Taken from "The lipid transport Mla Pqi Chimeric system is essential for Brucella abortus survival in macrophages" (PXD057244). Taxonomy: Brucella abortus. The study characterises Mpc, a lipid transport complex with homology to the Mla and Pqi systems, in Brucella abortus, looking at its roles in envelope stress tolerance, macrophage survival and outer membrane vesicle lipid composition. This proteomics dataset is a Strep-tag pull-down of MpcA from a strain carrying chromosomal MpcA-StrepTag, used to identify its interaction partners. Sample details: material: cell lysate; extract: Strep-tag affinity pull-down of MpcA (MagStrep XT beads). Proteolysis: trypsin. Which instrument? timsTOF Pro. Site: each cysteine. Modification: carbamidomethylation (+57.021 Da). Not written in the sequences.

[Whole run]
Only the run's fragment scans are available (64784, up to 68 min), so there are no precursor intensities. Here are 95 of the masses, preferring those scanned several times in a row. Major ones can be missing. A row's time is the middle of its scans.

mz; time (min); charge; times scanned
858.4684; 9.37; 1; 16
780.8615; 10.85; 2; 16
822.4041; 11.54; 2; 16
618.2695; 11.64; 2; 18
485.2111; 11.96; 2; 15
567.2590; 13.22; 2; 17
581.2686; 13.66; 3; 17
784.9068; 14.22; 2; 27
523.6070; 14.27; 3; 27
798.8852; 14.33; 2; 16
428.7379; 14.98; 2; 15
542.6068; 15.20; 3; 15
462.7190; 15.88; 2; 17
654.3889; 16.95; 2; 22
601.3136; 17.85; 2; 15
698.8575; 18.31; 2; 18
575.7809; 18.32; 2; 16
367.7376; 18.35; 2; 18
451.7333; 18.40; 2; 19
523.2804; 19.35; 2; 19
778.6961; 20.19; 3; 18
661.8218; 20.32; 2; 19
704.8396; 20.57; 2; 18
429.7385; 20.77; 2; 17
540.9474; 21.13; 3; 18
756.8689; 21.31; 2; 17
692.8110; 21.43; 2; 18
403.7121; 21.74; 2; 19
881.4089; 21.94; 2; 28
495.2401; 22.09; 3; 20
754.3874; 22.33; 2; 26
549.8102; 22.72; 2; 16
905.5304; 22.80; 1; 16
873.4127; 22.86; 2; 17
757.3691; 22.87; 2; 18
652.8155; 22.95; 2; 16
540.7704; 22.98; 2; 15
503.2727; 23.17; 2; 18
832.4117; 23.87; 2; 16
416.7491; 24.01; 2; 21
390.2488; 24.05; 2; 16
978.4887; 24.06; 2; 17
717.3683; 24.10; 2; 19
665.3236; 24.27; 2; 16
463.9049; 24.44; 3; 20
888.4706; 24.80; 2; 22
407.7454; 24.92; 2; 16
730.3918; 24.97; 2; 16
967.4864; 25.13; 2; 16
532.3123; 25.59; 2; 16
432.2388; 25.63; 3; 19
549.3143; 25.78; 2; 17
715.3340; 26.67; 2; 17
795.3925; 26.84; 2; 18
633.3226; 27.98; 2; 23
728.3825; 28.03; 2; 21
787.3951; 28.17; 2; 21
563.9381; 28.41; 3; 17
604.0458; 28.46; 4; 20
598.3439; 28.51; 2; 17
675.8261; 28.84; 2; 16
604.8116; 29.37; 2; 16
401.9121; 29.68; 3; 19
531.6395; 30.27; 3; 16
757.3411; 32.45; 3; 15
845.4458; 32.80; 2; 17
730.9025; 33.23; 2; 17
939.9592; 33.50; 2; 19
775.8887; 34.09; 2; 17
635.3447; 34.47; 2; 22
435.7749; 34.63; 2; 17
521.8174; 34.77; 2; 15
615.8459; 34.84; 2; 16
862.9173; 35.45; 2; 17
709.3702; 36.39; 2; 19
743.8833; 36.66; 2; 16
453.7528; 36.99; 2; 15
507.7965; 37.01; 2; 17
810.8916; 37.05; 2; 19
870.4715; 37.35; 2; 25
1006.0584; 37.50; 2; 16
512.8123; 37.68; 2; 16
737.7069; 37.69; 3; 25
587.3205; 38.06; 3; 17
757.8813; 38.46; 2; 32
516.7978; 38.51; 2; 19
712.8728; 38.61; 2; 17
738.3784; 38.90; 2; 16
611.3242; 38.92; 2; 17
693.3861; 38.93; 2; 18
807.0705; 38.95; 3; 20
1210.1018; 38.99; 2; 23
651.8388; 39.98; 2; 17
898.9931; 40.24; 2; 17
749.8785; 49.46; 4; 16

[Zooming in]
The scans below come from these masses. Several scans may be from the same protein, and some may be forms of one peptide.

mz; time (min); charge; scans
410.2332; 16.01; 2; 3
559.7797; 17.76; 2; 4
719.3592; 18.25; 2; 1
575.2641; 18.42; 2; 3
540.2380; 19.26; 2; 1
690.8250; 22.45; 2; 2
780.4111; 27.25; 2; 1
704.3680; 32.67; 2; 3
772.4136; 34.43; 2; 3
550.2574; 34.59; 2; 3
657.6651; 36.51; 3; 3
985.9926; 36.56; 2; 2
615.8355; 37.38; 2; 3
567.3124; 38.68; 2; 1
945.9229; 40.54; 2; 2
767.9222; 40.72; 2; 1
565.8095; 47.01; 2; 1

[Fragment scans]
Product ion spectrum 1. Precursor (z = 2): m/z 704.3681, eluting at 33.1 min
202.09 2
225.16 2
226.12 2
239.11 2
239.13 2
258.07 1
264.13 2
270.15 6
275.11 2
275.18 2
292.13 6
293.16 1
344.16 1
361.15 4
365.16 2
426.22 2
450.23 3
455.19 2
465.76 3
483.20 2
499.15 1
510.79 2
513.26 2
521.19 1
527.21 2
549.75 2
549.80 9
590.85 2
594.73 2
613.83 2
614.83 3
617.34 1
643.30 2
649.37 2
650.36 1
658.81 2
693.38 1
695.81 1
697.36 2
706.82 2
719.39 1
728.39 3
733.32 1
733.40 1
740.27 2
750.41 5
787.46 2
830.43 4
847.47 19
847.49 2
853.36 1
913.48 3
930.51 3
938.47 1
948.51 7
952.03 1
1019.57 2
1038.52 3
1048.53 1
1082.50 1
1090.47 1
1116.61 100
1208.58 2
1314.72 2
Matched peaks: 264.13 a2 | 270.15 PAT internal | 275.11 b2-NH3 | 275.18 y3 | 292.13 b2 | 465.76 y9-H2O^2 | 549.80 y11-H2O^2 | 613.83 y12-H2O^2 | 649.37 y6 | 733.40 y7-NH3 | 750.41 y7 | 830.43 y8-NH3 | 847.47 y8 | 930.51 y9-H2O | 948.51 y9 | 1019.57 y10 | 1116.61 y11
Suggested sequence: YQPATPTFLNAGK
Confidence in the match: 99%
From: Ribonucleoside-diphosphate reductase (nrdE, Q577C8)

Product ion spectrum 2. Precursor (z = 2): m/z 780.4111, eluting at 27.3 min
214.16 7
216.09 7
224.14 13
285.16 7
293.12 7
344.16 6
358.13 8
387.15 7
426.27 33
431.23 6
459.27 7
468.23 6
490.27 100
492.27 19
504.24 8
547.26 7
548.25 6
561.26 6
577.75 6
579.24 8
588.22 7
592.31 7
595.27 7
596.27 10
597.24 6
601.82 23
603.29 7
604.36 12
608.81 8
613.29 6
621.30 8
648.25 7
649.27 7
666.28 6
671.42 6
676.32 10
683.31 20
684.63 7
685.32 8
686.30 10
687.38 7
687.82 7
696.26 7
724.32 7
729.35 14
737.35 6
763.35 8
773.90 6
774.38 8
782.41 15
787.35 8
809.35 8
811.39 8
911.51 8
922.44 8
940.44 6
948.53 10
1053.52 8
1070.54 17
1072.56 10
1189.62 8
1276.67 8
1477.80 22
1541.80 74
Matched peaks: 214.16 a2 | 224.14 b2-H2O | 344.16 PVM[Oxidation] internal | 490.27 y4 | 613.29 b5 | 787.35 b7 | 940.44 b9-NH3 | 1053.52 b10-NH3 | 1070.54 b10 | 1189.62 y11
Suggested sequence: QIENQSSGIIPVM[Oxidation]K
Confidence in the match: 90%
From: Ribonucleoside-diphosphate reductase (nrdE, Q577C8)

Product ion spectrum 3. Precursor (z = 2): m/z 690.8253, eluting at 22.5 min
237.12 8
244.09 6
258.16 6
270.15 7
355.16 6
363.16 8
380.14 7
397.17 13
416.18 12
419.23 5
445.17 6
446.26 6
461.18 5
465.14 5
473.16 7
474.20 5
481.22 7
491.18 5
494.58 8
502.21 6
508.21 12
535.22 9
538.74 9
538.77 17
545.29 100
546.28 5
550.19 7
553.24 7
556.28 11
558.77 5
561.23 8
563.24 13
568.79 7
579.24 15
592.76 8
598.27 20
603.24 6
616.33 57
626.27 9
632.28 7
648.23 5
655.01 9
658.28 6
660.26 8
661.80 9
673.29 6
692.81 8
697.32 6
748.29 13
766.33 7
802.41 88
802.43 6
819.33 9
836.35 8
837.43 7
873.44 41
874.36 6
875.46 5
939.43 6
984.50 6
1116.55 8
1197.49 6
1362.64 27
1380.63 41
Matched peaks: 237.12 a2 | 244.09 DQ internal | 380.14 b3 | 491.18 b4-NH3 | 508.21 b4 | 545.29 y5 | 558.77 y10^2 | 561.23 b5-H2O | 579.24 b5 | 616.33 y6 | 748.29 b6-NH3 | 802.41 y7 | 819.33 b7-NH3 | 836.35 b7 | 873.44 y8 | 984.50 y9-NH3 | 1116.55 y10 | 1380.63 prec
Suggested sequence: YTDQAWAPATEK
Confidence in the match: 99%
From: Ribonucleoside-diphosphate reductase (nrdE, Q577C8)

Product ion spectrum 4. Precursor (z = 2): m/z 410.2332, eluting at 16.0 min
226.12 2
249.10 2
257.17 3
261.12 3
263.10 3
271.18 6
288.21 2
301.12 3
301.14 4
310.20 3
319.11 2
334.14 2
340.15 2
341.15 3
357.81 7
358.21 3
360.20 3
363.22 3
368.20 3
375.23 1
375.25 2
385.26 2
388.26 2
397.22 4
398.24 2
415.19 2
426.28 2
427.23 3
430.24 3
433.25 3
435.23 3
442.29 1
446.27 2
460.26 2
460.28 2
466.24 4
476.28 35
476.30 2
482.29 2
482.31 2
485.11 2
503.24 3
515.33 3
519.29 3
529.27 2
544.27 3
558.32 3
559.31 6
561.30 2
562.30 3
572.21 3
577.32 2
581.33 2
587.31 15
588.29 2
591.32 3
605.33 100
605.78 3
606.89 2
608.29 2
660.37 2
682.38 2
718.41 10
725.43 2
Matched peaks: 271.18 y2-NH3 | 358.21 y3-NH3 | 375.23 y3 | 476.28 y4 | 587.31 y5-H2O | 588.29 y5-NH3 | 605.33 y5 | 718.41 y6
Suggested sequence: TIETSIR
Confidence in the match: 98%
From: Ribonucleoside-diphosphate reductase (nrdE, Q577C8)

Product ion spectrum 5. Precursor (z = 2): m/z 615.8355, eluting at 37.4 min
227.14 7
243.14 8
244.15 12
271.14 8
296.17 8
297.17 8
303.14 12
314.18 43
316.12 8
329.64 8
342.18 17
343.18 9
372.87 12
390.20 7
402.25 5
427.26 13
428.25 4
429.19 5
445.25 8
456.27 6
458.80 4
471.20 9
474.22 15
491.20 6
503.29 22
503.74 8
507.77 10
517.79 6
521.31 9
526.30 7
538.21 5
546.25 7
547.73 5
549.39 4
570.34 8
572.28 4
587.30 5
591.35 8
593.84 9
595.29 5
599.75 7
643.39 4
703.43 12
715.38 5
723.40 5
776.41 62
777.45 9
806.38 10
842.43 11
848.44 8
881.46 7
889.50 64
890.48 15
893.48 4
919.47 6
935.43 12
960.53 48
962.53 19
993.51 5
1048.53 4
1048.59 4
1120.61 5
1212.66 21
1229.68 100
Matched peaks: 243.14 a4 | 271.14 b4 | 402.25 y3 | 445.25 y7^2 | 503.29 y4 | 776.41 y6 | 889.50 y7 | 960.53 y8
Suggested sequence: GGGVALCLTNLR
Confidence in the match: 90%
From: Ribonucleoside-diphosphate reductase (nrdE, Q577C8)

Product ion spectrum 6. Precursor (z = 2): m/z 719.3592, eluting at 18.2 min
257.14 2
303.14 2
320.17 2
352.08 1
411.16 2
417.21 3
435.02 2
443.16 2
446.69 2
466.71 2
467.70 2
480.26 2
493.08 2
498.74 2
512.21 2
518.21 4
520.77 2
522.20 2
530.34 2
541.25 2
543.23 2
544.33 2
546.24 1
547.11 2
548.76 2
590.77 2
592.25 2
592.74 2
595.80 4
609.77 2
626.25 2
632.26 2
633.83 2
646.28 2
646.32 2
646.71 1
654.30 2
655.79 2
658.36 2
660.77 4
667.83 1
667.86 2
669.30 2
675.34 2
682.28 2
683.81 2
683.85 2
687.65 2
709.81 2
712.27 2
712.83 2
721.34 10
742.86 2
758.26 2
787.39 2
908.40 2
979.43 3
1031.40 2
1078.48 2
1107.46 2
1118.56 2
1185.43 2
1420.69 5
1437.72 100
Matched peaks: 303.14 b2-NH3 | 320.17 b2 | 530.34 y5 | 646.32 b11^2 | 908.40 b7 | 979.43 b8 | 1118.56 y10
Suggested sequence: YREMVNDAQIAK
Confidence in the match: 90%
From: Ribonucleoside-diphosphate reductase (nrdE, Q577C8)

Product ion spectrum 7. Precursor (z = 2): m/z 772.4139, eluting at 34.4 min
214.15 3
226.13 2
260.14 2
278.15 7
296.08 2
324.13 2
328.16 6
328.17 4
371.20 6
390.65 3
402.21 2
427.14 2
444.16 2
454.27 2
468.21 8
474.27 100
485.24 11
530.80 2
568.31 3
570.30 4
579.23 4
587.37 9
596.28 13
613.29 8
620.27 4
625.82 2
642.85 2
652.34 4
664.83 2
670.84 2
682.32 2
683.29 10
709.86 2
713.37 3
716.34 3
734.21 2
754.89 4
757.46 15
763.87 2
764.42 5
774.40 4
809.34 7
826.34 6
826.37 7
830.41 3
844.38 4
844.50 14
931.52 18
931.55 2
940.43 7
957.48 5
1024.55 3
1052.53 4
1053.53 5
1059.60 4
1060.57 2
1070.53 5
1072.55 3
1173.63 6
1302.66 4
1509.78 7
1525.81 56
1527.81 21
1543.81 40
Relative to scan 2, the neutral mass is about 15.99 Da lighter. Recurring here: that scan's b5 and b10. Shifted by that mass: that scan's y4 to 474.27, y11 to 1173.63.
Matched peaks: 214.15 a2 | 260.14 y2-H2O | 278.15 y2 | 371.20 b3 | 468.21 b4-NH3 | 474.27 y4 | 485.24 b4 | 587.37 y5 | 596.28 b5-NH3 | 613.29 b5 | 642.85 y12-H2O^2 | 682.32 b6-H2O | 683.29 b6-NH3 | 757.46 y7 | 826.37 b8-H2O | 844.38 b8 | 844.50 y8 | 931.52 y9 | 940.43 b9-NH3 | 957.48 b9 | 1052.53 b10-H2O | 1053.53 b10-NH3 | 1059.60 y10 | 1070.53 b10 | 1173.63 y11 | 1302.66 y12 | 1543.81 prec
Suggested sequence: QIENQSSGIIPVMK
Confidence in the match: 99%
From: Ribonucleoside-diphosphate reductase (nrdE, Q577C8)

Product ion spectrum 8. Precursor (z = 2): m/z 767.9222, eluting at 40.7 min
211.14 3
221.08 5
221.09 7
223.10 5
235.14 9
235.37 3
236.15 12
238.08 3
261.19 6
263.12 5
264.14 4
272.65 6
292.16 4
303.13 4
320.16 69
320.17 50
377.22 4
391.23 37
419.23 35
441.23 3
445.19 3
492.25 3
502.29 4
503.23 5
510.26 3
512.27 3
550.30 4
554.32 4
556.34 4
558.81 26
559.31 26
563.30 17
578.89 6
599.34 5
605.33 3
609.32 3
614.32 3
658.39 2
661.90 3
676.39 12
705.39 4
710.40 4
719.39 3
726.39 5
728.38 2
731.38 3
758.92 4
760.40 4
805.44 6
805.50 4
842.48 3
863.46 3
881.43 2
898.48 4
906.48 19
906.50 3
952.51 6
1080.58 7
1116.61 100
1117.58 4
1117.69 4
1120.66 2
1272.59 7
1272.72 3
Matched peaks: 211.14 PL internal | 235.14 a2 | 320.16 b3 | 391.23 a4 | 419.23 b4 | 441.23 PLTE internal | 550.30 y10-NH3^2 | 554.32 PLTEI internal | 558.81 y10^2 | 559.31 y10^2 M+1 | 563.30 y5 | 599.34 y11-H2O^2 | 658.39 y6-H2O | 676.39 y6 | 758.92 prec-H2O^2 | 805.44 y7 | 906.48 y8 | 1116.61 y10 | 1272.72 y12
Suggested sequence: VYGVPLTEISVTEK
Confidence in the match: 99%
From: Ribonucleoside-diphosphate reductase (nrdE, Q577C8)

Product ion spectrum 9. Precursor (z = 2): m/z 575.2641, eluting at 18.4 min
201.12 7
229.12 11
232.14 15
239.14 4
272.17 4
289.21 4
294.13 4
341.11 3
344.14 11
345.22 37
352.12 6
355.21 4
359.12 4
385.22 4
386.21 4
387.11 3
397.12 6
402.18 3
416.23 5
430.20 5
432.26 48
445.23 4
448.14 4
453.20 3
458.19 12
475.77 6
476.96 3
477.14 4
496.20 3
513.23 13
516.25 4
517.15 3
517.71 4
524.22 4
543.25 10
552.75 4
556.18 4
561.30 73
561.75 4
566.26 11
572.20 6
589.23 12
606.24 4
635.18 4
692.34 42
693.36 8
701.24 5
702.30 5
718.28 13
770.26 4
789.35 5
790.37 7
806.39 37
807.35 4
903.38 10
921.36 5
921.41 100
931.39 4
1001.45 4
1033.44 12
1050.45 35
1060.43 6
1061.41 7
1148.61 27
Matched peaks: 201.12 a2 | 229.12 b2 | 232.14 y2 | 341.11 EDN-H2O internal | 344.14 b3 | 345.22 y3 | 359.12 EDN internal | 430.20 a4 | 432.26 y4 | 458.19 b4 | 561.30 y5 | 566.26 prec-H2O^2 | 572.20 b5-NH3 | 589.23 b5 | 692.34 y6 | 701.24 b6-NH3 | 718.28 b6 | 789.35 y7-NH3 | 806.39 y7 | 921.41 y8 | 1033.44 y9-NH3 | 1050.45 y9
Suggested sequence: VEDNMESIGR
Confidence in the match: 99%
From: Ribonucleoside-diphosphate reductase (nrdE, Q577C8)

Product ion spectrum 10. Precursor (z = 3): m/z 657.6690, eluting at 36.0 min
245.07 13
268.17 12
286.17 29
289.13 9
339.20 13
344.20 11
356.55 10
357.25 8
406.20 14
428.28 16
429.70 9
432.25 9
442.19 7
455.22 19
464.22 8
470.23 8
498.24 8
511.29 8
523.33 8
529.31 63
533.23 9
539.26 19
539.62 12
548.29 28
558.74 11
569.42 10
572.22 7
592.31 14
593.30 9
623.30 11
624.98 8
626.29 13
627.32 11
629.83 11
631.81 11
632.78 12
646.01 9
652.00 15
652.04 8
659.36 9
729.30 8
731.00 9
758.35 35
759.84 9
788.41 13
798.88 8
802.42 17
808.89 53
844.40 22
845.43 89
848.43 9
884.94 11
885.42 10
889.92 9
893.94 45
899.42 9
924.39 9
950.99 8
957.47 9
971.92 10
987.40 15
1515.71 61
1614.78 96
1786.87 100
Matched peaks: 268.17 b3-H2O | 286.17 b3 | 339.20 b4-H2O | 432.25 y4 | 498.24 b10-H2O^2 | 511.29 y5-H2O | 529.31 y5 | 548.29 y10^2 | 652.00 prec-NH3^3 | 758.35 y14^2 | 788.41 y7 | 798.88 y15-H2O^2 | 845.43 y8 | 884.94 y17-H2O^2 | 885.42 y17-NH3^2 | 893.94 y17^2 | 1515.71 y14 | 1614.78 y15 | 1786.87 y17
Suggested sequence: ALTAVSDMSHIGCVPSVAR
Confidence in the match: 99%
From: Ribonucleoside-diphosphate reductase (nrdE, Q577C8)

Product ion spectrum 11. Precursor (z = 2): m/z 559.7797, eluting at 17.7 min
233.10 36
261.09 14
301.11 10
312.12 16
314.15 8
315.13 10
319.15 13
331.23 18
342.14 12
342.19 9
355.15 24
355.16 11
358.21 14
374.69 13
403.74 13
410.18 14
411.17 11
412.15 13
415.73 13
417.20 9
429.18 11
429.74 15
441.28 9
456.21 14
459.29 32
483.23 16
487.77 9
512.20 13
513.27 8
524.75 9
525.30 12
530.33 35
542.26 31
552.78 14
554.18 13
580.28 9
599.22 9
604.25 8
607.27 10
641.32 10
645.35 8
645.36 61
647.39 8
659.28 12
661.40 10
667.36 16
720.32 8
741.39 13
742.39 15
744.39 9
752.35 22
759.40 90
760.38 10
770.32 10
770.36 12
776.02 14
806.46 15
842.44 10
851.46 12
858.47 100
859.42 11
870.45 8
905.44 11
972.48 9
Matched peaks: 233.10 a2 | 261.09 b2 | 301.11 NDA internal | 315.13 DAQ internal | 331.23 y3 | 342.14 b3-H2O | 429.74 y8^2 | 441.28 y4-H2O | 459.29 y4 | 530.33 y5 | 645.36 y6 | 741.39 y7-H2O | 759.40 y7 | 770.32 b7-H2O | 858.47 y8 | 972.48 y9-NH3
Suggested sequence: EMVNDAQIAK
Confidence in the match: 99%
From: Ribonucleoside-diphosphate reductase (nrdE, Q577C8)

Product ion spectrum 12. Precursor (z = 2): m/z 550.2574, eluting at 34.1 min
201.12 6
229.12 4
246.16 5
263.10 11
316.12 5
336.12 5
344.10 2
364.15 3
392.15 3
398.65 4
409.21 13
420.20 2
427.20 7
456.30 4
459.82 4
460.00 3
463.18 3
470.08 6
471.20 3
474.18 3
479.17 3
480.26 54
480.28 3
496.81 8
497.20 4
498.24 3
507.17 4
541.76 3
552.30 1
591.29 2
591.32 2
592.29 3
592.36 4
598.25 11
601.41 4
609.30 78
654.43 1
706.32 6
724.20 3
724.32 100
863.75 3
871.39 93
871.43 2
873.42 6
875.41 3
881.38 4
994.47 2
Matched peaks: 201.12 a2 | 229.12 b2 | 246.16 y2 | 316.12 DEA internal | 364.15 EAY internal | 392.15 FDE internal | 409.21 y3 | 427.20 y7-H2O^2 | 463.18 FDEA internal | 480.26 y4 | 591.29 y5-H2O | 609.30 y5 | 706.32 y6-H2O | 724.32 y6 | 871.39 y7
Suggested sequence: DLFDEAYAR
Confidence in the match: 99%
From: Ribonucleoside-diphosphate reductase (nrdE, Q577C8)

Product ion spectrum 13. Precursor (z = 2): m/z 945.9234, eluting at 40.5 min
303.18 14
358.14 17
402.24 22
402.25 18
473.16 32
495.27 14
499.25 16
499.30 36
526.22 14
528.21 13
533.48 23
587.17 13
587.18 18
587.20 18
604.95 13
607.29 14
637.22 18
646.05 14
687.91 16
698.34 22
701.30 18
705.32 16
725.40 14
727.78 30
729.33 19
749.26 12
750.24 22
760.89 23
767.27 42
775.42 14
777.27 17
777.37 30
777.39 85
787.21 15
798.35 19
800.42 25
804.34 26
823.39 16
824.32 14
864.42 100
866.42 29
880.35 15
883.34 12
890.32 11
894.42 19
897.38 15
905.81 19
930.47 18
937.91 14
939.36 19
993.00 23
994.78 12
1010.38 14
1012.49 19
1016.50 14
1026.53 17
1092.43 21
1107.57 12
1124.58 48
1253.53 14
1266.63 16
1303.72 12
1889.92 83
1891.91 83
Matched peaks: 303.18 y2 | 358.14 b3 | 402.25 y3 | 473.16 b4 | 587.18 b5-NH3 | 749.26 b6-H2O | 750.24 b6-NH3 | 767.27 b6 | 777.39 y6 | 864.42 y7 | 880.35 b7 | 1010.38 b8-NH3 | 1124.58 y9
Suggested sequence: NNEDMYLFSPYDVQR
Confidence in the match: 99%
From: Ribonucleoside-diphosphate reductase (nrdE, Q577C8)

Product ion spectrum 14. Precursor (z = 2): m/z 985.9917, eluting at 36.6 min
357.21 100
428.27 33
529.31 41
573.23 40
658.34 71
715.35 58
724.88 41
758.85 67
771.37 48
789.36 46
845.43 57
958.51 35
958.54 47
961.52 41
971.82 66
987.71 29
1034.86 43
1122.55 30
Matched peaks: 357.21 b4 | 529.31 y5 | 658.34 b7 | 771.37 b8-H2O | 845.43 y8 | 958.51 y9
Suggested sequence: ALTAVSDMSHIGCVPSVAR
Confidence in the match: 90%
From: Ribonucleoside-diphosphate reductase (nrdE, Q577C8)

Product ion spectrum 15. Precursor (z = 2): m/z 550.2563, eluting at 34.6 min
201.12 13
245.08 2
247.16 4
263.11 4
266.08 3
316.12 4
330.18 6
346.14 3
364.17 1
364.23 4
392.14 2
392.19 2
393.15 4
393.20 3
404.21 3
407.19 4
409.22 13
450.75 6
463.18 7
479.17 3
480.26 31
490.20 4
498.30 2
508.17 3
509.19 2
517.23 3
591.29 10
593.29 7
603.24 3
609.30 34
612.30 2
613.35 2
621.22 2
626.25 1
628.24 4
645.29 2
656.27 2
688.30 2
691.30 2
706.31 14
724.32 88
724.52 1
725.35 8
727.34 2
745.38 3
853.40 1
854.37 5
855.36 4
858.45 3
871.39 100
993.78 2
Same precursor as scan 12. Recurring here: that scan's y3, y4, y5, y6 and y7.
Matched peaks: 201.12 a2 | 245.08 DE internal | 316.12 DEA internal | 392.14 FDE internal | 392.19 y3-NH3 | 409.22 y3 | 480.26 y4 | 591.29 y5-H2O | 609.30 y5 | 691.30 b6 | 706.31 y6-H2O | 724.32 y6 | 854.37 b7 | 871.39 y7
Suggested sequence: DLFDEAYAR
Confidence in the match: 99%
From: Ribonucleoside-diphosphate reductase (nrdE, Q577C8)

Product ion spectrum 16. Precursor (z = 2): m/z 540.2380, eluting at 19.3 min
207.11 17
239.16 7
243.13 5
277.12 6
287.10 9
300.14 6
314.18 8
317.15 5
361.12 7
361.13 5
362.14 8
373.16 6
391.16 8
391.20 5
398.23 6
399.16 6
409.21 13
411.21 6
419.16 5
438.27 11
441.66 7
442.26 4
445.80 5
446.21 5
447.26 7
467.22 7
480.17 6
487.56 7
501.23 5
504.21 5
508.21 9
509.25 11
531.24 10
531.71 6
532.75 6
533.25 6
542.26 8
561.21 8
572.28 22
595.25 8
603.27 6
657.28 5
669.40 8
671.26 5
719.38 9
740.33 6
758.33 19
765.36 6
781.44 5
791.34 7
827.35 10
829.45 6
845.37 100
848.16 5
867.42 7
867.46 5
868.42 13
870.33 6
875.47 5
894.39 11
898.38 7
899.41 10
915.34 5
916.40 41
Matched peaks: 207.11 a2 | 391.20 y3-H2O | 409.21 y3 | 508.21 b5 | 531.24 prec-H2O^2 | 531.71 prec-NH3^2 | 572.28 y4 | 671.26 b6 | 740.33 y6-H2O | 758.33 y6 | 827.35 y7-H2O | 845.37 y7 | 898.38 y8-H2O | 915.34 b8-H2O | 916.40 y8
Suggested sequence: YASGEYFDK
Confidence in the match: 99%
From: Ribonucleoside-diphosphate reductase (nrdE, Q577C8)

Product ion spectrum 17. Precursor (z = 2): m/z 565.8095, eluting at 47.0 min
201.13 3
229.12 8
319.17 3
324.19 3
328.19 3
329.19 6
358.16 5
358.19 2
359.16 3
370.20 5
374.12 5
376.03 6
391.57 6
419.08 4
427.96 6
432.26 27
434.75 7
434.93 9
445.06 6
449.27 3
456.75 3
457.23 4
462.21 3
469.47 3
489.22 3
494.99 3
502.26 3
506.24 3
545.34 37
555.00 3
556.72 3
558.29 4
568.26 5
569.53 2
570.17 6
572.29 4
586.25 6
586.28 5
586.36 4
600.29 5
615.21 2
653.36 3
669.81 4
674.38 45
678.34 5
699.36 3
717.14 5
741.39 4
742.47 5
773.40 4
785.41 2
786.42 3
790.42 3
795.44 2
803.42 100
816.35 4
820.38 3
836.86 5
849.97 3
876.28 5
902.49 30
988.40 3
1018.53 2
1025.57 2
Matched peaks: 229.12 b2 | 319.17 y3 | 432.26 y4 | 457.23 b4 | 545.34 y5 | 568.26 b5-H2O | 674.38 y6 | 699.36 b6 | 785.41 y7-H2O | 803.42 y7 | 902.49 y8
Suggested sequence: DLVEEIISGR
Confidence in the match: 99%
From: Ribonucleoside-diphosphate reductase (nrdE, Q577C8)

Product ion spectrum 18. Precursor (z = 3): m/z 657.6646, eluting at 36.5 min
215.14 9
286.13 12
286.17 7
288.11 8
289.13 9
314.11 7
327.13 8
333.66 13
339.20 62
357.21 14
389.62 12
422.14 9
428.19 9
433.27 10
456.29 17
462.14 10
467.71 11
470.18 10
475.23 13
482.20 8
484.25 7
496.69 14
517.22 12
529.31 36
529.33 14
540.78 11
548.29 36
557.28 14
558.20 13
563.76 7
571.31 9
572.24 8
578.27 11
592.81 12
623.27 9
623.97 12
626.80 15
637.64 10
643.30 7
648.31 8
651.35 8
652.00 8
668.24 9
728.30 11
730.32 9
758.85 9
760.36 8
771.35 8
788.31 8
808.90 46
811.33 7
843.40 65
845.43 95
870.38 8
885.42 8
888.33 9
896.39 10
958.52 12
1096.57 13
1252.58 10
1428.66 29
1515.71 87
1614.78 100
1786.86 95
The same neutral mass as scan 14, in a different charge state and at about the same time. Shared peaks include scan 14's b4, y5, y8 and y9.
Matched peaks: 286.17 b3 | 339.20 b4-H2O | 357.21 b4 | 456.29 b5 | 529.31 y5 | 548.29 y10^2 | 648.31 y12-H2O^2 | 652.00 prec-NH3^3 | 843.40 y16^2 | 845.43 y8 | 885.42 y17-NH3^2 | 958.52 y9 | 1428.66 y13 | 1515.71 y14 | 1614.78 y15 | 1786.86 y17
Suggested sequence: ALTAVSDMSHIGCVPSVAR
Confidence in the match: 99%
From: Ribonucleoside-diphosphate reductase (nrdE, Q577C8)

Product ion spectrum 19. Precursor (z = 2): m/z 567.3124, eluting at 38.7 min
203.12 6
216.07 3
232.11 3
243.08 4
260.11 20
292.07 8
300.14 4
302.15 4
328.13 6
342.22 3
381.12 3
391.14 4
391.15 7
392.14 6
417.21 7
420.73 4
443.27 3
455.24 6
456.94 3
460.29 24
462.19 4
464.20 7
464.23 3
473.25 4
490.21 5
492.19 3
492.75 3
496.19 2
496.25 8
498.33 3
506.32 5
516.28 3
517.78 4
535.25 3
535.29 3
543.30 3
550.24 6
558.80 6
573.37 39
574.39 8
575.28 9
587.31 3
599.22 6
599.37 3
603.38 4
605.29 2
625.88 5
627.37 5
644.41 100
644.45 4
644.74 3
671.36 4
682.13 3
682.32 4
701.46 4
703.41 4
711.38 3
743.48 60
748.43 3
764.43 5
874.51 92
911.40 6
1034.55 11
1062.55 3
Matched peaks: 232.11 a2 | 260.11 b2 | 302.15 MVA internal | 342.22 y3-NH3 | 391.14 b3 | 443.27 y4-NH3 | 460.29 y4 | 490.21 b4 | 517.78 y9^2 | 558.80 prec-NH3^2 | 573.37 y5 | 627.37 y6-NH3 | 644.41 y6 | 743.48 y7 | 874.51 y8 | 1034.55 y9
Suggested sequence: VCMVALTLAR
Confidence in the match: 99%
From: Ribonucleoside-diphosphate reductase (nrdE, Q577C8)

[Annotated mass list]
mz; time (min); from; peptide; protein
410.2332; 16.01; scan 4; TIETSIR; nrdE
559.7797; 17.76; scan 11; EMVNDAQIAK; nrdE
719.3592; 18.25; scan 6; YREMVNDAQIAK; nrdE
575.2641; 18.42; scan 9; VEDNMESIGR; nrdE
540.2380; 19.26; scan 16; YASGEYFDK; nrdE
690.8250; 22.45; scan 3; YTDQAWAPATEK; nrdE
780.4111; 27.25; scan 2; QIENQSSGIIPVM[Oxidation]K; nrdE
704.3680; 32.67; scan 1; YQPATPTFLNAGK; nrdE
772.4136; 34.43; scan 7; QIENQSSGIIPVMK; nrdE
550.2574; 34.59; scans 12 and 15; DLFDEAYAR; nrdE
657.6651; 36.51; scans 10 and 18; ALTAVSDMSHIGCVPSVAR; nrdE
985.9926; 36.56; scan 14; ALTAVSDMSHIGCVPSVAR; nrdE
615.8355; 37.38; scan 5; GGGVALCLTNLR; nrdE
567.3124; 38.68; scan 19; VCMVALTLAR; nrdE
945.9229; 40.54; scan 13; NNEDMYLFSPYDVQR; nrdE
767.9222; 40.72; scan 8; VYGVPLTEISVTEK; nrdE
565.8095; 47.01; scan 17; DLVEEIISGR; nrdE

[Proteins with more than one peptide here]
- Scans 1, 2, 3, 4, 5, 6, 7, 8, 9, 10, 11, 12, 13, 14, 15, 16, 17, 18 and 19: 15 peptides of Ribonucleoside-diphosphate reductase (nrdE, Q577C8). These scans cover residues 86-94, 129-138, 146-168, 182-191, 203-214, 222-235, 301-341, 433-458 and 527-547 of its 713 residues.